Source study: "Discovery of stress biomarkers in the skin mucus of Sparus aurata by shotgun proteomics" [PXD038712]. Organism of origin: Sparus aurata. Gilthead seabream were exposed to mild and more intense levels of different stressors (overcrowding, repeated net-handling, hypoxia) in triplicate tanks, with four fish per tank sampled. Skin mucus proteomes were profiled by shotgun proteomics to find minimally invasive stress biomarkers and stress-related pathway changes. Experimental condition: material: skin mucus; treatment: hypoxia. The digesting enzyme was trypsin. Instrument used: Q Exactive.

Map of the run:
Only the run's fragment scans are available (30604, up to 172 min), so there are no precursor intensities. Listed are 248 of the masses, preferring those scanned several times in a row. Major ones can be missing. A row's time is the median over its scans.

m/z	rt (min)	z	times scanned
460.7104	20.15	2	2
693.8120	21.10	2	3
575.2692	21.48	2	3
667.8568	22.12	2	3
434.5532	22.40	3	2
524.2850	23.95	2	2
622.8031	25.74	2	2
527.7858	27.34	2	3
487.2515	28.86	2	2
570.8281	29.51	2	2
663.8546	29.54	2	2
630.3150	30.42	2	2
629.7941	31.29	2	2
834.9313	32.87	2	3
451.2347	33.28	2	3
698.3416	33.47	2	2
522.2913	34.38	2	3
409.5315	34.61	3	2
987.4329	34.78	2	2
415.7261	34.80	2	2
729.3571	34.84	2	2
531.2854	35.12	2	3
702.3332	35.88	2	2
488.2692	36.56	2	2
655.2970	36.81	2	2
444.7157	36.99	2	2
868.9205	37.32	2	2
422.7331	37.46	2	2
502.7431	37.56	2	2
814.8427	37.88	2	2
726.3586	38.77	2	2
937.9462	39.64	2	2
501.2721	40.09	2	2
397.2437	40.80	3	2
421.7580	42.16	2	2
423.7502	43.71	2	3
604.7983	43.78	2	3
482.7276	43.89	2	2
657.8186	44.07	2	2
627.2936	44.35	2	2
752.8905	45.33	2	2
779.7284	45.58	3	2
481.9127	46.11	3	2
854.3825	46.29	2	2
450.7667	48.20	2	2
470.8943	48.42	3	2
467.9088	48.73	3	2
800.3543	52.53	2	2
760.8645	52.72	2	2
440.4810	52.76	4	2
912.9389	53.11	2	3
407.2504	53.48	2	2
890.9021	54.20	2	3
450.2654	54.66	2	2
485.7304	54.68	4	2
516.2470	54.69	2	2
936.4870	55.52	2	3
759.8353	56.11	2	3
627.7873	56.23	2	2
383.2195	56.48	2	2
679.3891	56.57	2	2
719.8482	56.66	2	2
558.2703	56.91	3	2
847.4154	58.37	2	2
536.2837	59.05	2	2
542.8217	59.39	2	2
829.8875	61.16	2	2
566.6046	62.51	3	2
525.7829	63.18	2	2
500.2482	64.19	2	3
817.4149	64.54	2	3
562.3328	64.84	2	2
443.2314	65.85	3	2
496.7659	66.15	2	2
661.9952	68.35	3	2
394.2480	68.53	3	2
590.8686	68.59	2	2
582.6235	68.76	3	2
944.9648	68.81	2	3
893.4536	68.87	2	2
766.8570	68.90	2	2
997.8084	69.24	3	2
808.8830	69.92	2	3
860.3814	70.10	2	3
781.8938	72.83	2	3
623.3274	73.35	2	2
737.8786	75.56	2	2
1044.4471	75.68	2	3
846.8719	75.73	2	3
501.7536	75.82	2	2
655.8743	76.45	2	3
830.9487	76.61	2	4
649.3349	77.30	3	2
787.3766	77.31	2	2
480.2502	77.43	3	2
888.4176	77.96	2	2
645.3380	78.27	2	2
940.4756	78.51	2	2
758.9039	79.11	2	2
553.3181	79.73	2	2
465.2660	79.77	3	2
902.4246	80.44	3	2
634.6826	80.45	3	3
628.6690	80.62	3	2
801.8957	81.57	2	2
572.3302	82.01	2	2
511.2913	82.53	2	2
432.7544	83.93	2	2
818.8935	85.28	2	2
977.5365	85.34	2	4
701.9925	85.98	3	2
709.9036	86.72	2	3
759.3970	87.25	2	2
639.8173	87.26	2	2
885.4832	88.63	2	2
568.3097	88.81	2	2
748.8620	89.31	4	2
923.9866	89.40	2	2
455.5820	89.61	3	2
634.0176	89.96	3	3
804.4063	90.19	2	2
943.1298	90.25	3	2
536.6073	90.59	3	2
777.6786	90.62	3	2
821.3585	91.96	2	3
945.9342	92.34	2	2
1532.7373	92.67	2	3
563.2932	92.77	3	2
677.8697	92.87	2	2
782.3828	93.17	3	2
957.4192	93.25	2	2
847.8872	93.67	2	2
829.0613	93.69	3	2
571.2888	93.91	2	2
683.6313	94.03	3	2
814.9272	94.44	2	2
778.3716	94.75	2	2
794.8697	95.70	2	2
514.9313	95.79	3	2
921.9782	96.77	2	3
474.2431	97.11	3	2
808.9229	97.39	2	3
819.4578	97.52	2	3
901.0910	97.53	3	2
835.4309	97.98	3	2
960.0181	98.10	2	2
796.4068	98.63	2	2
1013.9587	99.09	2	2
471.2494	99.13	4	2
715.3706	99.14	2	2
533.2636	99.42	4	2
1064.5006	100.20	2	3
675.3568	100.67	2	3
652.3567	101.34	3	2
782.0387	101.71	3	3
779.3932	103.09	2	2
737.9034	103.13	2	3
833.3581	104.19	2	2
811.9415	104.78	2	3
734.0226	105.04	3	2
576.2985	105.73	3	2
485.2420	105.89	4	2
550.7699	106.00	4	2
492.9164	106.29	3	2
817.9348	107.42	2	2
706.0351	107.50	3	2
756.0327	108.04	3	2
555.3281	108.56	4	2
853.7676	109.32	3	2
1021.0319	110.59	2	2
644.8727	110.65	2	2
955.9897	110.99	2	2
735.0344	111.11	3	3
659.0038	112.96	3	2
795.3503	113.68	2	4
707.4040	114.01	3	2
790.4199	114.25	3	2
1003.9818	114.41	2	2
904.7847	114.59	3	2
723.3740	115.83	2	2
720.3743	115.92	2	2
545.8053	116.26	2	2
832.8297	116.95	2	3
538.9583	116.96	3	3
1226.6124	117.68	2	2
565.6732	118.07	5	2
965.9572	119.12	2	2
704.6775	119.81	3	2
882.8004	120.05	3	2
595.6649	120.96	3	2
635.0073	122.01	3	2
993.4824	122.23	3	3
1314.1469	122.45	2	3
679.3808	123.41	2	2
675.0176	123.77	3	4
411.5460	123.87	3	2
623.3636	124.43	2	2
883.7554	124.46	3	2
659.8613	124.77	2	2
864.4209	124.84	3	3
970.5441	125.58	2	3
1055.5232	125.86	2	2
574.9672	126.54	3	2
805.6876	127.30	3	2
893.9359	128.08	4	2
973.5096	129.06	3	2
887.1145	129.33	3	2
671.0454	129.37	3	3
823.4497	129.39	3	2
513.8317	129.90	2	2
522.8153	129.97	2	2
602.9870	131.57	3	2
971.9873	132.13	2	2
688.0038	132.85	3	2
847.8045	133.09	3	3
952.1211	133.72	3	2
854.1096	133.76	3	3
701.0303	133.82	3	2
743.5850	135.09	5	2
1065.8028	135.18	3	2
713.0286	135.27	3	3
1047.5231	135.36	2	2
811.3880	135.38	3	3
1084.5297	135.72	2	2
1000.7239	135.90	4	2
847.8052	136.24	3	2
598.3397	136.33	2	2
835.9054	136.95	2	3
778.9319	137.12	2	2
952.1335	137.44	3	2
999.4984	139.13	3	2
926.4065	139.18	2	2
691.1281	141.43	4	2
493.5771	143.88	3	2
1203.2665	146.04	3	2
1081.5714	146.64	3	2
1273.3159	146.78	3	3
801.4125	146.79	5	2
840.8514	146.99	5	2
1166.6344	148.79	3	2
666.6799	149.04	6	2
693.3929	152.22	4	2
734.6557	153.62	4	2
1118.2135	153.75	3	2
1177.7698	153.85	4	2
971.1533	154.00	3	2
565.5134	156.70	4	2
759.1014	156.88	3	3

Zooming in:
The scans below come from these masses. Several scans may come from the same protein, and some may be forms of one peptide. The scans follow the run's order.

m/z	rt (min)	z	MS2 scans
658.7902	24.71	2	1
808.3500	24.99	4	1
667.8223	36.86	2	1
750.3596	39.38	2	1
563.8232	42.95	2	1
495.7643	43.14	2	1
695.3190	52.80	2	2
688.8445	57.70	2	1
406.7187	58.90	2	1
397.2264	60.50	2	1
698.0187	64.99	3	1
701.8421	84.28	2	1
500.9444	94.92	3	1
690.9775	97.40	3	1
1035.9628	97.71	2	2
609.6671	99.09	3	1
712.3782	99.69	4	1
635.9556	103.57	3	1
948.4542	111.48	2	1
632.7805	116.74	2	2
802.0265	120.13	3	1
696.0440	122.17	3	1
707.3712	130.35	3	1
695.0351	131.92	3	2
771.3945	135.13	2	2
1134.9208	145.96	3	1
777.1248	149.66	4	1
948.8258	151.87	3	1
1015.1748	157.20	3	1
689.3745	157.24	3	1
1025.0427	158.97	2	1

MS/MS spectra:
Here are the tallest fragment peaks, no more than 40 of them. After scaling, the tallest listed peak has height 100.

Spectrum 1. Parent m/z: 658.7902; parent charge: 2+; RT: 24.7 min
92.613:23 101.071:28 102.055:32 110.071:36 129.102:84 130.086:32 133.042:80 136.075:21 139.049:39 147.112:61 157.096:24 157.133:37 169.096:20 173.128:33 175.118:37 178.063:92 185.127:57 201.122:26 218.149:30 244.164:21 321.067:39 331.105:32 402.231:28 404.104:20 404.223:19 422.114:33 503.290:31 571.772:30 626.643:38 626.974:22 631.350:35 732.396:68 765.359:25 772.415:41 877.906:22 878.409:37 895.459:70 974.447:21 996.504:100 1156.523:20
Peptide candidates:
1) C(cam)C(cam)TYTQVQTR: 99%
From: Transcription elongation factor (TCEA1, A0A671V9D9)
Assigned peaks: 996.504 y8, 133.042 a1, 895.459 y7, 732.396 y6, 321.067 b2, 175.118 y1, 631.350 y5, 422.114 b3, 503.290 y4, 101.071 imm Q, 136.075 imm Y, 404.104 b3-H2O, 404.223 y3

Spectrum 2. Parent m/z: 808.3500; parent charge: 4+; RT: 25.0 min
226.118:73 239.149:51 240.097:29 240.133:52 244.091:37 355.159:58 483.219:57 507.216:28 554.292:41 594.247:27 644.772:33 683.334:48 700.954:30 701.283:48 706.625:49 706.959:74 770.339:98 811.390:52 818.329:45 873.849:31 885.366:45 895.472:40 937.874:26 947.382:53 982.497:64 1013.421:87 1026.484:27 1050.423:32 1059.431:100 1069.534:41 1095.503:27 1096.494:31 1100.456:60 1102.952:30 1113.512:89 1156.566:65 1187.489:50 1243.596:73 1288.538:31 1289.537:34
Peptide candidates:
1) KQPEAEQQSSPQEQSMETSSGADGGHDQEK: 90%
From: tRNA (adenine(58)-N(1))-methyltransferase non-catalytic subunit TRM6 (TRMT6, A0A671U5F9)
Assigned peaks: 1059.431 y20 2+, 770.339 y7, 1113.512 b10, 1013.421 y10, 706.959 y20 3+ M+1, 226.118 internal QP, 1100.456 y11, 355.159 internal QPE, 483.219 internal PQEQ, 240.133 b2-NH3, 811.390 b7, 239.149 b2-H2O, 1187.489 y12, 706.625 y20 3+, 683.334 b6, 818.329 y16 2+, 885.366 y8, 554.292 b5, 244.091 internal DQ, 1289.537 y13 M+1, 644.772 y13 2+, 1050.423 y20-H2O 2+, 1288.538 y13, 873.849 y17-NH3 2+, 1096.494 b10-NH3, 1102.952 y21 2+, 507.216 y10 2+, 594.247 y12 2+, 1026.484 b9, 1095.503 b10-H2O, 937.874 y18-H2O 2+

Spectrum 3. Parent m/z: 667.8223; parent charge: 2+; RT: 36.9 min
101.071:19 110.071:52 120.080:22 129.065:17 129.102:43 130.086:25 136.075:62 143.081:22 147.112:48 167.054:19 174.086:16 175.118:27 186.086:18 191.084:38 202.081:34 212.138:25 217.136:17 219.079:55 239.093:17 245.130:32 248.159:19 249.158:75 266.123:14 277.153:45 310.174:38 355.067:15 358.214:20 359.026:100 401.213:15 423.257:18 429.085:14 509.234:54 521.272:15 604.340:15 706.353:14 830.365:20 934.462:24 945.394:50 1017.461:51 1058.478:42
Peptide candidates:
1) NSAQDLNAC(cam)ITK: 95%
From: Cytidine monophosphate-N-acetylneuraminic acid hydroxylase (cmah, A0A671YJB7)
Assigned peaks: 147.112 y1, 129.102 y1-H2O, 202.081 b2, 130.086 y1-NH3, 934.462 y8, 248.159 y2, 101.071 imm Q, 174.086 a2, 521.272 y4, 401.213 y7-H2O 2+, 706.353 y6

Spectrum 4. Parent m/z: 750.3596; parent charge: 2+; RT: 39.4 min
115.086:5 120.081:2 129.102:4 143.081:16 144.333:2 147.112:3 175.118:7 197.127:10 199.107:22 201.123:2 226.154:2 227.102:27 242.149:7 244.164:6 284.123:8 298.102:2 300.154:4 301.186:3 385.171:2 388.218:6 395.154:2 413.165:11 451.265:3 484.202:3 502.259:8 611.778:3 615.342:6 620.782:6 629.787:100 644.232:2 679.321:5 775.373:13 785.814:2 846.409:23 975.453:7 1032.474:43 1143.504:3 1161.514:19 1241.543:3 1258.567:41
Peptide candidates: unknown

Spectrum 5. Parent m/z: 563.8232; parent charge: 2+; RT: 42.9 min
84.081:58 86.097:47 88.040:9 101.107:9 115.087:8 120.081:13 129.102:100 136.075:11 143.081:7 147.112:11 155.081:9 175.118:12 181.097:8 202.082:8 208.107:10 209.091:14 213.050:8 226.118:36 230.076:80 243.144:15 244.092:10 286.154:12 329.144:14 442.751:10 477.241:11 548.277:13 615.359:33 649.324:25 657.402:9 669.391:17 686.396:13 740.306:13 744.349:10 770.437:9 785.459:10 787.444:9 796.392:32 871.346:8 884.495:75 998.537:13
Peptide candidates:
1) KNPTAPFVPR: 99%
From: Alpha-1,4 glucan phosphorylase (PYGL, A0A671WEA0)
Assigned peaks: 884.495 y8, 84.081 imm K-NH3, 226.118 b2-NH3, 615.359 y5, 243.144 b2, 120.081 imm F, 686.396 y6, 998.537 y9, 175.118 y1, 442.751 y8 2+, 787.444 y7, 101.107 a1
Apparently also in the isolation window: DNVFTASAGSR, charge 2, m/z 562.77; its peaks: 230.076 b2, 329.144 b3, 477.241 y5, 548.277 y6, 649.324 y7, 796.392 y8

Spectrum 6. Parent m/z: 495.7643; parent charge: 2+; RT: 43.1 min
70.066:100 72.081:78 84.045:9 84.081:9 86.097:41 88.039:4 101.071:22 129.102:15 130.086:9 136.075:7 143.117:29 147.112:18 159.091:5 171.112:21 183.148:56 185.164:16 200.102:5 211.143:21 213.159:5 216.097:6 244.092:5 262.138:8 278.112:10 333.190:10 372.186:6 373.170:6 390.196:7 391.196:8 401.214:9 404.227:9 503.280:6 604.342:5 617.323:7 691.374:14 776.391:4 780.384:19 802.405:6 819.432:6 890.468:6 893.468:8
Peptide candidates:
1) PLYNIQDK: 99%
From: Bleomycin hydrolase (BLMH, A0A671WMG5)
Assigned peaks: 70.066 imm P, 183.148 a2, 86.097 imm L/I, 101.071 imm Q, 211.143 b2, 780.384 y6, 147.112 y1, 129.102 y1-H2O, 278.112 internal YN, 84.081 imm K-NH3, 84.045 imm Q-NH3, 130.086 y1-NH3, 391.196 internal LYN, 893.468 y7, 262.138 y2, 136.075 imm Y, 617.323 y5, 390.196 y3, 372.186 y3-H2O, 373.170 y3-NH3, 216.097 internal QD-CO, 503.280 y4, 244.092 internal QD, 88.039 imm D

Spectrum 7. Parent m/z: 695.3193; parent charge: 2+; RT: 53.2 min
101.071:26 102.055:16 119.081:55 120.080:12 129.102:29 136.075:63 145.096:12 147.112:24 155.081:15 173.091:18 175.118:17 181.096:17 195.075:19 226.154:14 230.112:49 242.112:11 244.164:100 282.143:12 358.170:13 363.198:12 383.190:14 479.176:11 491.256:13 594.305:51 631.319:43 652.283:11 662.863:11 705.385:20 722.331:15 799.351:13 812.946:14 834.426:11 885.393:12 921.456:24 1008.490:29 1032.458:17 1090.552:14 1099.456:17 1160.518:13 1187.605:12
Peptide candidates:
1) TQQFYYEADPK: 99%
From: Alpha-1,4 glucan phosphorylase (PYGL, A0A671WEA0)
Assigned peaks: 244.164 y2, 136.075 imm Y, 230.112 b2, 129.102 y1-H2O, 101.071 imm Q, 147.112 y1, 1032.458 y8, 102.055 imm E, 722.331 y6, 226.154 y2-H2O, 1160.518 y9, 358.170 b3, 885.393 y7, 120.080 imm F, 479.176 internal YEAD

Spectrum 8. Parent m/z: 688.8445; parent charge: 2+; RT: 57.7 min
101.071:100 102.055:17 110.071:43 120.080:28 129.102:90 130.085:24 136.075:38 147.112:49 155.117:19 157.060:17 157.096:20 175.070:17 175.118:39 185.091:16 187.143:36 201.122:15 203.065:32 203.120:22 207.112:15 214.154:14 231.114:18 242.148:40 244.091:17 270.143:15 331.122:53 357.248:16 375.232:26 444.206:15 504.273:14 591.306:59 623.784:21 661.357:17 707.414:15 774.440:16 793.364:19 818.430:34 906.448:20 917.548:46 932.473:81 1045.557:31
Peptide candidates:
1) SDQLNQVSESLR at M+1: 90%
From: Thyroid hormone receptor interactor 11 (TRIP11, A0A671X5V3)
Assigned peaks: 101.071 imm Q, 932.473 y8, 591.306 y5, 331.122 b3, 175.118 y1, 818.430 y7, 203.065 b2, 1045.557 y9, 375.232 y3, 175.070 a2, 102.055 imm E, 444.206 b4, 504.273 y4

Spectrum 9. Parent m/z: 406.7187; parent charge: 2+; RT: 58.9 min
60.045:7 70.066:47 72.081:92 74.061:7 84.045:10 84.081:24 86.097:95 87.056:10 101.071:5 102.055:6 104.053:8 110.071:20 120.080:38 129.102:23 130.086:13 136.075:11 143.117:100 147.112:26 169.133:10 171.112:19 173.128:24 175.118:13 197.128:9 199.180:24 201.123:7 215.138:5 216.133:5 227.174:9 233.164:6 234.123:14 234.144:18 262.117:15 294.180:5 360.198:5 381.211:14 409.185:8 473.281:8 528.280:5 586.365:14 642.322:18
Peptide candidates:
1) AVNFFSK: 99%
From: Clathrin heavy chain (cltca, A0A671V0B5)
Assigned peaks: 143.117 a2, 72.081 imm V, 120.080 imm F, 147.112 y1, 84.081 imm K-NH3, 129.102 y1-H2O, 171.112 b2, 642.322 y5, 234.144 y2, 262.117 internal NF, 381.211 y3, 234.123 internal NF-CO, 130.086 y1-NH3, 87.056 imm N, 409.185 internal NFF, 60.045 imm S, 216.133 y2-H2O, 528.280 y4

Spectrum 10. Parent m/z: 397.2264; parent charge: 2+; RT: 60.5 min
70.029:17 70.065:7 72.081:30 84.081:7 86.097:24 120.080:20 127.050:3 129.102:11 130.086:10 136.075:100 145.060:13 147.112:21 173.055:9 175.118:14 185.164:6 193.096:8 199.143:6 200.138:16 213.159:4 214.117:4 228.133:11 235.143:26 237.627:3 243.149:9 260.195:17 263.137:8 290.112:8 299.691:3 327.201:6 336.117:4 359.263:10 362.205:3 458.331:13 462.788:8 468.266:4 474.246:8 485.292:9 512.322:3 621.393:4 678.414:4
Peptide candidates:
1) GDYVVLK: 98%
From: tRNA (adenine(58)-N(1))-methyltransferase non-catalytic subunit TRM6 (TRMT6, A0A671U5F9)
Assigned peaks: 136.075 imm Y, 72.081 imm V, 235.143 internal YV-CO, 86.097 imm L/I, 147.112 y1, 260.195 y2, 458.331 y4, 145.060 a2, 129.102 y1-H2O, 359.263 y3, 130.086 y1-NH3, 173.055 b2, 263.137 internal YV, 84.081 imm K-NH3, 185.164 internal VL-CO, 199.143 internal VV, 336.117 b3, 213.159 internal VL, 621.393 y5, 362.205 internal YVV

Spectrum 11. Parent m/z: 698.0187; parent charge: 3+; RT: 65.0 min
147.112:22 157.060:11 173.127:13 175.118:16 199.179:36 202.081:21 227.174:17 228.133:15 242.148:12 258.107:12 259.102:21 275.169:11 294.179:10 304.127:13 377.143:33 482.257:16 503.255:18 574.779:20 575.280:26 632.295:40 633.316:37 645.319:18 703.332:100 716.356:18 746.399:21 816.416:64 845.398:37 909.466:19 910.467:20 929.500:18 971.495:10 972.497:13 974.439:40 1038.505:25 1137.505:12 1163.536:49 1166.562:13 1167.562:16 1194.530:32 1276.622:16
Peptide candidates:
1) GGIAQVHAENGEIIAEEQAR: 90%
From: Dihydropyrimidinase like 3 (dpysl3, A0A671Y1D7)
Assigned peaks: 703.332 y6, 816.416 y7, 1163.536 b12, 632.295 y5, 929.500 y8, 503.255 y4, 175.118 y1, 1276.622 b13, 228.133 b3, 242.148 internal GIA
Apparently also in the isolation window: SNGYEEAYSTFK, charge 2, m/z 698.31; its peaks: 147.112 y1, 202.081 b2, 259.102 b3, 294.179 y2, 482.257 y4, 645.319 y5, 716.356 y6, 845.398 y7, 974.439 y8, 1137.505 y9, 1194.530 y10

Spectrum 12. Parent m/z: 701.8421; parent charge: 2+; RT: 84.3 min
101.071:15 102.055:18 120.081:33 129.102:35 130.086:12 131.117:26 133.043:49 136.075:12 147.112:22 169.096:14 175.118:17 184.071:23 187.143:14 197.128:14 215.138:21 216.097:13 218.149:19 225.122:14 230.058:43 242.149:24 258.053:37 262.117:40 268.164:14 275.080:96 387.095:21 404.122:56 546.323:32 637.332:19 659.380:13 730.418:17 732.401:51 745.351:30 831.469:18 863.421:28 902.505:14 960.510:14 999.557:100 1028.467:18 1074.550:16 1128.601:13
Peptide candidates:
1) C(cam)NEPAVWSQLAK: 99%
From: Clathrin heavy chain (cltca, A0A671V0B5)
Assigned peaks: 999.557 y9, 275.080 b2, 404.122 b3, 732.401 y6, 133.043 a1, 258.053 b2-NH3, 129.102 y1-H2O, 546.323 y5, 242.149 internal QL, 147.112 y1, 387.095 b3-NH3, 218.149 y2, 831.469 y7, 102.055 imm E, 101.071 imm Q, 902.505 y8, 169.096 internal PA, 268.164 internal PAV, 1128.601 y10, 216.097 internal SQ, 130.086 y1-NH3

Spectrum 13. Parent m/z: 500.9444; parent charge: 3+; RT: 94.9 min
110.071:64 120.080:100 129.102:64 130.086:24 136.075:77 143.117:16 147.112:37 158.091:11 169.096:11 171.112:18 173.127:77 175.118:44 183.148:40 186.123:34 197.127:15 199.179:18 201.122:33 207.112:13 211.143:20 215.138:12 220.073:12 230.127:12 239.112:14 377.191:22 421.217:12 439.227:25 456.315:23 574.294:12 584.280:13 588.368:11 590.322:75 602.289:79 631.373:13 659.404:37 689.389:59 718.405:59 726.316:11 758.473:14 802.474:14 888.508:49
Peptide candidates:
1) HTSLYPLVSQSLR: 99%
From: peptidylprolyl isomerase (AIP, A0A671X2U0)
Assigned peaks: 602.289 b5, 136.075 imm Y, 590.322 y5, 110.071 imm H, 689.389 y6, 175.118 y1, 439.227 b4, 802.474 y7, 239.112 b2, 584.280 b5-H2O, 421.217 b4-H2O, 574.294 a5, 158.091 y1-NH3

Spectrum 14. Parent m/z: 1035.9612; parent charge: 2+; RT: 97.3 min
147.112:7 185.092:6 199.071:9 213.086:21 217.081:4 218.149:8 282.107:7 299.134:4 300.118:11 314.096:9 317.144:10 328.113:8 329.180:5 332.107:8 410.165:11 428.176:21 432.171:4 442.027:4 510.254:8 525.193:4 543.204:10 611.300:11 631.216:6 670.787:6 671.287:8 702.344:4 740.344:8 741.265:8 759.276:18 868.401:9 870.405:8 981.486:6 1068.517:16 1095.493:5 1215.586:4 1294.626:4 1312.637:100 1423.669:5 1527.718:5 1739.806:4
Peptide candidates:
1) DTDPDSQPFSLQETYEAK: 99%
From: Septin (SEPTIN8, A0A671YAC4)
Assigned peaks: 1312.637 y11, 428.176 internal PDSQ, 213.086 internal DP, 759.276 b7, 1068.517 y9, 300.118 internal PDS, 611.300 y5, 868.401 y7, 314.096 b3-H2O, 199.071 b2-H2O, 332.107 b3, 218.149 y2, 740.344 y6, 741.265 b7-H2O, 510.254 y4, 870.405 y15 2+, 328.113 internal DPD, 282.107 internal PDS-H2O, 147.112 y1, 185.092 internal DP-CO, 981.486 y8, 631.216 b6, 1527.718 y13, 1423.669 y12-NH3, 329.180 y3-H2O, 1294.626 y11-H2O, 1215.586 y10, 217.081 b2, 1739.806 y15, 702.344 internal PFSLQE

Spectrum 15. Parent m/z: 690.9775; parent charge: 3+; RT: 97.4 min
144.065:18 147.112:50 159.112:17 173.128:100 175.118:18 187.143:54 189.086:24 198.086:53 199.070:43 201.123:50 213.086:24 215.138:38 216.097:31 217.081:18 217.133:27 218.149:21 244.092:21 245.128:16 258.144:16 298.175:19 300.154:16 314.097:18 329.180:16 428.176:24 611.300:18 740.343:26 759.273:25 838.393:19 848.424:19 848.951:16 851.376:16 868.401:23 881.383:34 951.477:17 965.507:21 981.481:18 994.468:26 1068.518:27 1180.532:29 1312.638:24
The same neutral mass as scan 14, in a different charge state and at about the same time. Shared peaks include scan 14's y1, y2, y5, y6, y7, y8, y9 and y11.
Peptide candidates:
1) DTDPDSQPFSLQETYEAK: 99%
From: Septin (SEPTIN8, A0A671YAC4)
Assigned peaks: 201.123 y2-NH3, 147.112 y1, 199.070 b2-H2O, 1068.518 y9, 740.343 y6, 759.273 b7, 189.086 a2, 428.176 internal PDSQ, 1312.638 y11, 868.401 y7, 218.149 y2, 314.097 b3-H2O, 611.300 y5, 981.481 y8, 217.081 b2, 329.180 y3-H2O, 851.376 y7-NH3

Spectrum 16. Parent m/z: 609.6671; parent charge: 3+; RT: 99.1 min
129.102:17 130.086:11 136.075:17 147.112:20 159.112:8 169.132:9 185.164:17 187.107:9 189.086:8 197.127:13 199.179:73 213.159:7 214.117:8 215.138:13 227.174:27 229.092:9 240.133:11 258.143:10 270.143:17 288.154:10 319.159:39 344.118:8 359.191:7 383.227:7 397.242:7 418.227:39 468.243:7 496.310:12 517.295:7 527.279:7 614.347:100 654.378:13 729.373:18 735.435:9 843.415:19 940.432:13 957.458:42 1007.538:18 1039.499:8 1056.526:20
Peptide candidates:
1) LITSVASVVNNDPVVGDK: 99%
From: Alpha-1,4 glucan phosphorylase (PYGL, A0A671WEA0)
Assigned peaks: 614.347 y6, 199.179 a2, 957.458 y9, 418.227 y4, 319.159 y3, 227.174 b2, 147.112 y1, 1056.526 y10, 843.415 y8, 729.373 y7, 270.143 internal TSV-H2O, 129.102 y1-H2O, 215.138 internal IT, 654.378 b7-H2O, 940.432 y9-NH3, 197.127 internal PV, 496.310 b5-H2O, 240.133 internal SVA-H2O, 130.086 y1-NH3, 258.143 internal SVA, 288.154 internal TSV, 169.132 internal PV-CO, 187.107 internal SV, 229.092 internal NN, 1039.499 y10-NH3, 214.117 internal VN, 189.086 internal TS, 159.112 internal SV-CO, 344.118 internal NND, 517.295 y5, 468.243 internal PVVGD, 397.242 b4-H2O, 359.191 internal TSVA

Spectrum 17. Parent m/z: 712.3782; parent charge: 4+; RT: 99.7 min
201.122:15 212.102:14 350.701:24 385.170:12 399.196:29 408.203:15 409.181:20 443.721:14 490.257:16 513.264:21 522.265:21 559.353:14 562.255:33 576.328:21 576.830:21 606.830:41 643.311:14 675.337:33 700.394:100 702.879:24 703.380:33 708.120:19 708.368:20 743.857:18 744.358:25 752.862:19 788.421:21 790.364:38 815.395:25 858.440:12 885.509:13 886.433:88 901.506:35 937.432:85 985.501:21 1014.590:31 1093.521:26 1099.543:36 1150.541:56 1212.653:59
Peptide candidates:
1) QTVQDTVHIFQHSIPTEGKPITNQK: 60%
From: Bleomycin hydrolase (BLMH, A0A671WMG5), if the peptide is right
Assigned peaks: 700.394 y6, 1212.653 y11, 606.830 y11 2+, 350.701 y6 2+, 513.264 internal PTEGK, 708.368 precursor-NH3 4+ M+1, 752.862 b13-NH3 2+, 708.120 precursor-NH3 4+, 490.257 y4, 212.102 b2-H2O, 885.509 y8, 385.170 internal PTEG
Apparently also in the isolation window: RGTGGVDTAAVGGVFDISNADR, charge 3, m/z 712.35; its peaks: 562.255 y5, 643.311 b7, 675.337 y6, 744.358 b8, 790.364 y7, 815.395 b9, 886.433 b10, 937.432 y8, 985.501 b11, 1093.521 y10, 1099.543 b13, 1150.541 y11

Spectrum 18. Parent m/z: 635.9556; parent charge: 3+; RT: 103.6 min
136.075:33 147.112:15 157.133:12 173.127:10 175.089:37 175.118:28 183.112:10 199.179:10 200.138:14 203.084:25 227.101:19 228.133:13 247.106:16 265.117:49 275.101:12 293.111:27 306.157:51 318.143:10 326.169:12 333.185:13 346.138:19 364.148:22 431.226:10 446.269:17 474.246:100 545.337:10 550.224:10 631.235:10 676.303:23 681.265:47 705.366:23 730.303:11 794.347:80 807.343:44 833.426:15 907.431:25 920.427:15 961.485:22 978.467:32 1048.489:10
Peptide candidates:
1) AMSDPEVQQIMSDPAMR: 99%
From: Stress-induced-phosphoprotein 1 (STIP1, A0A671U2K8)
Assigned peaks: 474.246 y4, 306.157 y2, 807.343 y7, 175.089 a2, 175.118 y1, 203.084 b2, 676.303 y6, 920.427 y8, 326.169 internal PEV, 730.303 b7, 631.235 b6, 1048.489 y9

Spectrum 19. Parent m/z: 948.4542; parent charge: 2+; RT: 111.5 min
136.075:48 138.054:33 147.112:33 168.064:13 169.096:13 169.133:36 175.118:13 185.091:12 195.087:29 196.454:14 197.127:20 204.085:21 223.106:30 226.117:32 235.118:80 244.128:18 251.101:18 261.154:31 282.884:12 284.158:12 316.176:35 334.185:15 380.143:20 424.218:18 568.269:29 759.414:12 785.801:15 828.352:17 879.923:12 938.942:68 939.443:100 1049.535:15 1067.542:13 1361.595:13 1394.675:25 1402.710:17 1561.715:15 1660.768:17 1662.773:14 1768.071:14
Peptide candidates: no reliable match

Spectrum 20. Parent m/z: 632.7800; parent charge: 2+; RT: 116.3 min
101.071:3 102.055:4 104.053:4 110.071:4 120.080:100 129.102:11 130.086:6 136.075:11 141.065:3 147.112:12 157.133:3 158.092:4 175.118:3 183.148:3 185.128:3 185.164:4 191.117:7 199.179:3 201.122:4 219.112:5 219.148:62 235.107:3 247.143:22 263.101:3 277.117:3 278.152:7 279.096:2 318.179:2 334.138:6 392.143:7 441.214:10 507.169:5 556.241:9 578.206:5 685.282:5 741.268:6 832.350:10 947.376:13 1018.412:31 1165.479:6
Peptide candidates:
1) VFADFEDYMK: 99%
From: Alpha-1,4 glucan phosphorylase (PYGL, A0A671WEA0)
Assigned peaks: 120.080 imm F, 219.148 a2, 1018.412 y8, 247.143 b2, 947.376 y7, 147.112 y1, 136.075 imm Y, 129.102 y1-H2O, 441.214 y3, 832.350 y6, 556.241 y4, 278.152 y2, 392.143 internal DFE, 191.117 internal FA-CO, 1165.479 y9, 334.138 y5-H2O 2+, 130.086 y1-NH3, 219.112 internal FA, 685.282 y5, 507.169 internal DFED, 104.053 imm M, 102.055 imm E, 235.107 internal DF-CO, 263.101 internal DF, 277.117 internal FE, 279.096 internal DY, 318.179 b3

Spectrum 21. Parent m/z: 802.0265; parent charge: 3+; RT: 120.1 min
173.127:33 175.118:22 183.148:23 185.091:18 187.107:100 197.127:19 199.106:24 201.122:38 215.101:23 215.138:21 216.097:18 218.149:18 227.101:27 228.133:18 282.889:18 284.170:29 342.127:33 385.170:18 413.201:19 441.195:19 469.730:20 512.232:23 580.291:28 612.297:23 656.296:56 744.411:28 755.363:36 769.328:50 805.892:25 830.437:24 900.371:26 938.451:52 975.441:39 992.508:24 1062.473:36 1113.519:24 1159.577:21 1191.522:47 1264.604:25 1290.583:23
Peptide candidates:
1) DVPEDVAQEMVESGYVAEGDHK: 90%
From: non-specific serine/threonine protein kinase (A0A671VU21)
Assigned peaks: 187.107 a2, 656.296 y6, 1191.522 y11, 975.441 y9, 1062.473 y10, 755.363 y7, 342.127 internal PED, 284.170 y2, 215.101 b2, 512.232 internal PEDVA, 1290.583 y12, 441.195 b4, 413.201 a4

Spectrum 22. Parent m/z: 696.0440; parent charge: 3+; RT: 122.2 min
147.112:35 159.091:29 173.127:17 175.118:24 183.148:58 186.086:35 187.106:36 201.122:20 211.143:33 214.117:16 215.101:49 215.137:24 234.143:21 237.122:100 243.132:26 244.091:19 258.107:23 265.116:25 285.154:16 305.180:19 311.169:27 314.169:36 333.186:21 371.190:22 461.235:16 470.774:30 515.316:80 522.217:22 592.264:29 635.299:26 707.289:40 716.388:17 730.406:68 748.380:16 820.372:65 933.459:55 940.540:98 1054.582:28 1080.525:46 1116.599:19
Peptide candidates:
1) TYQELIANVNPISQPLASK: 99%
From: H/ACA ribonucleoprotein complex subunit 2 (NHP2, A0A671TMP1)
Assigned peaks: 237.122 a2, 940.540 y9, 515.316 y5, 730.406 y7, 183.148 internal PI-CO, 933.459 b8, 186.086 internal AN, 147.112 y1, 211.143 internal PI, 470.774 y9 2+, 1054.582 y10, 311.169 internal VNP, 635.299 b5, 243.132 internal EL, 265.116 b2, 215.137 internal EL-CO, 258.107 internal QE, 371.190 internal QEL, 522.217 b4, 234.143 y2, 201.122 y4-NH3 2+, 305.180 y3, 214.117 internal NV, 748.380 b6, 285.154 internal ANV

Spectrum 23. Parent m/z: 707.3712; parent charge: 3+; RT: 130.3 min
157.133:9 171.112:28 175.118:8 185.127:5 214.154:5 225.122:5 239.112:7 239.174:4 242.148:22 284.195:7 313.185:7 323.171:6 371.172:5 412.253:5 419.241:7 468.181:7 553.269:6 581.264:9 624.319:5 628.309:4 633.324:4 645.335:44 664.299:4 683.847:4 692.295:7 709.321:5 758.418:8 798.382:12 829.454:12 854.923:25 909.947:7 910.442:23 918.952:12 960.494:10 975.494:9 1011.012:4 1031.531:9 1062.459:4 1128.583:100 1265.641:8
Peptide candidates:
1) VAIQLNDTHPAMAIPELMR: 99%
From: Alpha-1,4 glucan phosphorylase (PYGL, A0A671WEA0)
Assigned peaks: 1128.583 y10, 645.335 y5, 171.112 b2, 854.923 y15 2+, 910.442 y16-NH3 2+, 242.148 internal IQ, 798.382 y14 2+, 918.952 y16 2+, 829.454 y7, 960.494 y8, 1031.531 y9, 975.494 y17 2+, 157.133 internal AI-CO, 758.418 y6, 1265.641 y11, 175.118 y1, 313.185 internal AIQ, 909.947 y16-H2O 2+, 239.112 internal TH, 419.241 y3, 284.195 b3, 468.181 internal NDTH, 323.171 y5 2+, 371.172 internal PAMA, 214.154 internal IQ-CO, 185.127 internal AI, 412.253 b4, 624.319 y11-H2O 2+, 633.324 y11 2+, 683.847 y12 2+, 1011.012 y18 2+, 628.309 y5-NH3

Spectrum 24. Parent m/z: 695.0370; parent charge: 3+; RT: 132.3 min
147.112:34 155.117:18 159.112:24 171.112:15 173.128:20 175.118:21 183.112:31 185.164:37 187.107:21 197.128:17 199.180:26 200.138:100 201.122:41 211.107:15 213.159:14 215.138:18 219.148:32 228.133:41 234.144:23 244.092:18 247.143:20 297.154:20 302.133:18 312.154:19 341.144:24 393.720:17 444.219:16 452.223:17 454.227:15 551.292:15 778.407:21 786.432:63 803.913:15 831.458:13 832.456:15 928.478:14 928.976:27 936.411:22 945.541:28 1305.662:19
Peptide candidates:
1) NLSLGGHVGFDSLPDQLVSK: 90%
From: Septin (SEPTIN8, A0A671YAC4)
Assigned peaks: 200.138 a2, 786.432 y7, 228.133 b2, 201.122 internal LS, 185.164 internal LV-CO, 147.112 y1, 183.112 internal LS-H2O, 928.976 y18 2+ M+1, 159.112 internal VS-CO, 341.144 internal PDQ, 234.144 y2, 187.107 internal VS, 173.128 internal LS-CO, 297.154 b3-H2O, 1305.662 y12, 215.138 y4-NH3 2+, 244.092 internal DQ, 393.720 y7 2+, 171.112 internal LG, 551.292 y10 2+, 454.227 internal LPDQ, 211.107 b2-NH3, 928.478 y18 2+, 213.159 internal LV

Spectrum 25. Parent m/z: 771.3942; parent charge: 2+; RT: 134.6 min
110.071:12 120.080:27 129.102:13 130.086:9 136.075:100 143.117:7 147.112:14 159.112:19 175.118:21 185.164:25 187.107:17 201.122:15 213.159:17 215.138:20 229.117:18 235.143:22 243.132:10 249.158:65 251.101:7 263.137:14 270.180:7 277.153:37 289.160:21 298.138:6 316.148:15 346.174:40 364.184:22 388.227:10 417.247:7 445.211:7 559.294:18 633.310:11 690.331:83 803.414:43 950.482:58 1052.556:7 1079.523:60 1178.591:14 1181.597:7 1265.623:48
Peptide candidates:
1) LYSVEFLGNMVGGR: 99%
From: Bleomycin hydrolase (BLMH, A0A671WMG5)
Assigned peaks: 136.075 imm Y, 690.331 y7, 249.158 a2, 1079.523 y10, 950.482 y9, 1265.623 y12, 803.414 y8, 346.174 b3-H2O, 277.153 b2, 120.080 imm F, 364.184 b3, 289.160 y3, 175.118 y1, 159.112 internal SV-CO, 229.117 internal VE, 187.107 internal SV, 316.148 internal SVE, 201.122 internal VE-CO, 1178.591 y11, 633.310 y6, 388.227 y4, 251.101 internal YS, 298.138 internal SVE-H2O

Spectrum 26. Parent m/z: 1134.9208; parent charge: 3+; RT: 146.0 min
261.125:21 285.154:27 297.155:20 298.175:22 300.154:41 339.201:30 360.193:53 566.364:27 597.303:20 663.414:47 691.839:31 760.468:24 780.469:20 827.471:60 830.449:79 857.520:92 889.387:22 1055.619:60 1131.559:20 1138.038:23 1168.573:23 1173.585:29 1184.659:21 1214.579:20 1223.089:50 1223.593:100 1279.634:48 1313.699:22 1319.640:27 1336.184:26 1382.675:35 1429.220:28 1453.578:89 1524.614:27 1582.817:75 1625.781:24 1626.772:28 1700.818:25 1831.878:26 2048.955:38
Peptide candidates:
1) VMTTLSVLLGLNLSEMEEEEEPTPPPPPKPK: 90%
From: Stress-induced-phosphoprotein 1 (STIP1, A0A671U2K8)
Assigned peaks: 1223.593 y22 2+ M+1, 857.520 y8, 827.471 b8-H2O, 1055.619 y10, 1223.089 y22 2+, 1279.634 y23 2+, 663.414 y6, 1429.220 y26 2+, 566.364 y5, 285.154 internal GLN, 1336.184 y24 2+, 1831.878 y16, 1700.818 y15, 760.468 y7, 1138.038 y20 2+, 1313.699 y12, 1184.659 y11, 1214.579 y22-NH3 2+

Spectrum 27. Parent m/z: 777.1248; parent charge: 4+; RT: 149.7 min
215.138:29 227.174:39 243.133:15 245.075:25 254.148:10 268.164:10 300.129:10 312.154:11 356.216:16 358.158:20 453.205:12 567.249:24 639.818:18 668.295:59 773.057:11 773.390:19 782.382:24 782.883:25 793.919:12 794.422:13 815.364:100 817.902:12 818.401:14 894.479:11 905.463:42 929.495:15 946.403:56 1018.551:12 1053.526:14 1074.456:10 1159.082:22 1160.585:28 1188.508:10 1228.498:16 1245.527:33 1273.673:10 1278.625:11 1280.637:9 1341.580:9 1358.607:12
Peptide candidates:
1) LLEMNLMHAPQVADAILGNQMFTNYDR: 90%
From: Clathrin heavy chain (cltca, A0A671V0B5)
Assigned peaks: 815.364 y6, 668.295 y5, 946.403 y7, 227.174 b2, 1245.527 y10, 215.138 internal LE-CO, 782.883 b14 2+ M+1, 567.249 y4, 782.382 b14 2+, 639.818 b11 2+, 356.216 b3, 1228.498 y10-NH3, 243.133 internal LE, 1053.526 b9, 818.401 b15 2+ M+1, 817.902 b15 2+, 453.205 y3, 1358.607 y11, 1278.625 b11, 1188.508 y9, 300.129 internal GNQ, 1074.456 y8, 1341.580 y11-NH3

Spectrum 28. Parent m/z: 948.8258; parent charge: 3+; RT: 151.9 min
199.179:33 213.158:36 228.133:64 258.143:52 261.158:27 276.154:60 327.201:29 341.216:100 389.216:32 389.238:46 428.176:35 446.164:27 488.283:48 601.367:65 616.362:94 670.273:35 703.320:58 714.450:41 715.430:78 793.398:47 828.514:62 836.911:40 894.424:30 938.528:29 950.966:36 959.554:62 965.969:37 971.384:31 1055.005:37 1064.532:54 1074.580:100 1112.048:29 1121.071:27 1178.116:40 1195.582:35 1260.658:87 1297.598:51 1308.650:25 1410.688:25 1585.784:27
Peptide candidates:
1) LVQFLLSNPTNDGGQWDMLVNLIEK: 99%
From: Bleomycin hydrolase (BLMH, A0A671WMG5)
Assigned peaks: 341.216 b3, 1074.580 y9, 616.362 y5, 1260.658 y10, 715.430 y6, 601.367 b5, 228.133 internal VQ, 828.514 y7, 959.554 y8, 276.154 y2, 258.143 y2-H2O, 488.283 b4, 389.238 y3, 714.450 b6, 213.158 b2, 428.176 internal PTND, 389.216 internal QFL, 327.201 internal LVN, 261.158 internal FL

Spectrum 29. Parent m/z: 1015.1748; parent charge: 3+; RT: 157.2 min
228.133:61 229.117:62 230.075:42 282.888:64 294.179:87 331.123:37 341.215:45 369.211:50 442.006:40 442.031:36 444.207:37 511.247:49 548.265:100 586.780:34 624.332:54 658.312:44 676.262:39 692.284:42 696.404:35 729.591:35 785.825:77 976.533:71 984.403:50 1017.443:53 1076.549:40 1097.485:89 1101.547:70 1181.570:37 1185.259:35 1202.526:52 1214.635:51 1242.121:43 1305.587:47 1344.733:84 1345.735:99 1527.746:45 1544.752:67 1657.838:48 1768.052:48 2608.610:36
Peptide candidates:
1) LDNYDAPDIANIAISNELFEEAFAIFK: 90%
From: Clathrin heavy chain (cltca, A0A671V0B5)
Assigned peaks: 294.179 y2, 1101.547 y9, 1544.752 y13, 229.117 b2, 624.332 internal PDIANI, 1017.443 b9, 1202.526 b11, 1214.635 y10, 511.247 internal PDIAN, 1657.838 y14, 692.284 b6, 444.207 internal ISNE, 331.123 internal SNE, 696.404 y6

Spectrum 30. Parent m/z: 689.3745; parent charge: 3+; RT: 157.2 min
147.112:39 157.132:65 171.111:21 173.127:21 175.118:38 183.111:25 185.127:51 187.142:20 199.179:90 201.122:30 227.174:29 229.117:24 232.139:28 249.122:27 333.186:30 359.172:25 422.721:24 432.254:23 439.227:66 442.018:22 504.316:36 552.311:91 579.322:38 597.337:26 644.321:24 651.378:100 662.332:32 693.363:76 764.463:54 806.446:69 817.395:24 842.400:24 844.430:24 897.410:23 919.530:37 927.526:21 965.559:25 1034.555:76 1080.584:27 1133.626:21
Peptide candidates:
1) QMVFGVVTAVDLLNFVTGR: 99%
From: Cystathionine beta-synthase (CBS, A0A671XCX4)
Assigned peaks: 693.363 y6, 1034.555 y9, 806.446 y7, 175.118 y1, 579.322 y5, 919.530 y8, 662.332 b6, 333.186 y3, 232.139 y2, 359.172 b3, 844.430 b8-H2O, 644.321 b6-H2O, 432.254 y4, 1133.626 y10

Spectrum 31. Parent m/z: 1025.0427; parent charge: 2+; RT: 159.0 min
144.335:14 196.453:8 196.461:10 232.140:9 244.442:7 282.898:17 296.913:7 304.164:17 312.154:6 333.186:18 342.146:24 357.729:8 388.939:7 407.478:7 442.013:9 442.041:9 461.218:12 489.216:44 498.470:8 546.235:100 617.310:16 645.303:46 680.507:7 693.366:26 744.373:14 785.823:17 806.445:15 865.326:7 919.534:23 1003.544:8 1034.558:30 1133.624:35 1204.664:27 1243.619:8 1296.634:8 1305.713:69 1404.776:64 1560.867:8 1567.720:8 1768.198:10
Relative to scan 30, the neutral mass is about 17.03 Da lighter. The peaks in common include scan 30's y2, y3, y6, y7, y8, y9 and y10. Shifted by that mass: scan 30's b3 to 342.146, b6 to 645.303.
Peptide candidates:
1) (pyro)-QMVFGVVTAVDLLNFVTGR: 99%
From: Cystathionine beta-synthase (CBS, A0A671XCX4)
Assigned peaks: 546.235 b5, 1305.713 y12, 1404.776 y13, 645.303 b6, 489.216 b4, 1133.624 y10, 1034.558 y9, 1204.664 y11, 693.366 y6, 342.146 b3, 919.534 y8, 333.186 y3, 304.164 internal VFG, 617.310 a6, 806.445 y7, 744.373 b7, 461.218 a4, 232.140 y2, 1560.867 y15

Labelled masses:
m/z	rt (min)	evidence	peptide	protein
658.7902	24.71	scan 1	C(cam)C(cam)TYTQVQTR	TCEA1
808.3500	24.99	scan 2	KQPEAEQQSSPQEQSMETSSGADGGHDQEK	TRMT6
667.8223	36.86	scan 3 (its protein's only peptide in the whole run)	NSAQDLNAC(cam)ITK	cmah (rests on one peptide)
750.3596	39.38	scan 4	no label	-
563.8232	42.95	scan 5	KNPTAPFVPR	PYGL
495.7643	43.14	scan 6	PLYNIQDK	BLMH
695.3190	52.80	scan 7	TQQFYYEADPK	PYGL
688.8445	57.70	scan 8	SDQLNQVSESLR at M+1	TRIP11
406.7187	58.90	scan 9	AVNFFSK	cltca
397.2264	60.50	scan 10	GDYVVLK	TRMT6
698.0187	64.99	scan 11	GGIAQVHAENGEIIAEEQAR	dpysl3
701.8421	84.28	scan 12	C(cam)NEPAVWSQLAK	cltca
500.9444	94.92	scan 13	HTSLYPLVSQSLR	AIP
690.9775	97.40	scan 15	DTDPDSQPFSLQETYEAK	SEPTIN8
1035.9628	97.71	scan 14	DTDPDSQPFSLQETYEAK	SEPTIN8
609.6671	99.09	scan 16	LITSVASVVNNDPVVGDK	PYGL
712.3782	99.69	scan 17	QTVQDTVHIFQHSIPTEGKPITNQK (uncertain)	BLMH, if the peptide is right
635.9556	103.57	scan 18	AMSDPEVQQIMSDPAMR	STIP1
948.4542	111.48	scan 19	no label	-
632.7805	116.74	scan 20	VFADFEDYMK	PYGL
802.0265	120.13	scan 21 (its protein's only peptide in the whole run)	DVPEDVAQEMVESGYVAEGDHK	non-specific serine/threonine protein kinase (A0A671VU21) (rests on one peptide)
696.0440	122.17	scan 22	TYQELIANVNPISQPLASK	NHP2
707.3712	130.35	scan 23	VAIQLNDTHPAMAIPELMR	PYGL
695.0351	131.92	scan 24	NLSLGGHVGFDSLPDQLVSK	SEPTIN8
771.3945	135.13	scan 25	LYSVEFLGNMVGGR	BLMH
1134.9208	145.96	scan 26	VMTTLSVLLGLNLSEMEEEEEPTPPPPPKPK	STIP1
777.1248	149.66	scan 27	LLEMNLMHAPQVADAILGNQMFTNYDR	cltca
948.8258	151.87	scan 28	LVQFLLSNPTNDGGQWDMLVNLIEK	BLMH
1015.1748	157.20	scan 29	LDNYDAPDIANIAISNELFEEAFAIFK	cltca
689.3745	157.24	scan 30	QMVFGVVTAVDLLNFVTGR	CBS
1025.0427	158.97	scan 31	(pyro)-QMVFGVVTAVDLLNFVTGR	CBS

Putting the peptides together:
- Scans 2 and 10: 2 peptides of tRNA (adenine(58)-N(1))-methyltransferase non-catalytic subunit TRM6 (TRMT6, A0A671U5F9). These scans cover residues 16-22 and 286-315 of its 470 residues.
- Scans 5, 7, 16, 20 and 23: 5 peptides of Alpha-1,4 glucan phosphorylase (PYGL, A0A671WEA0). These scans cover residues 71-81, 332-350, 591-600, 621-638 and 772-781 of its 853 residues.
- Scans 6, 25 and 28: 3 peptides of Bleomycin hydrolase (BLMH, A0A671WMG5). These scans cover residues 131-155, 259-266 and 282-295 of its 452 residues. Scan 17 may belong here too.
- Scans 9, 12, 27 and 29: 4 peptides of Clathrin heavy chain (cltca, A0A671V0B5). These scans cover residues 585-611, 1052-1078, 1107-1118 and 1440-1446 of its 1690 residues.
- Scans 14, 15 and 24: 2 peptides of Septin (SEPTIN8, A0A671YAC4). These scans cover residues 18-37 and 312-329 of its 478 residues.
- Scans 18 and 26: 2 peptides of Stress-induced-phosphoprotein 1 (STIP1, A0A671U2K8). These scans cover residues 203-233 and 516-532 of its 570 residues.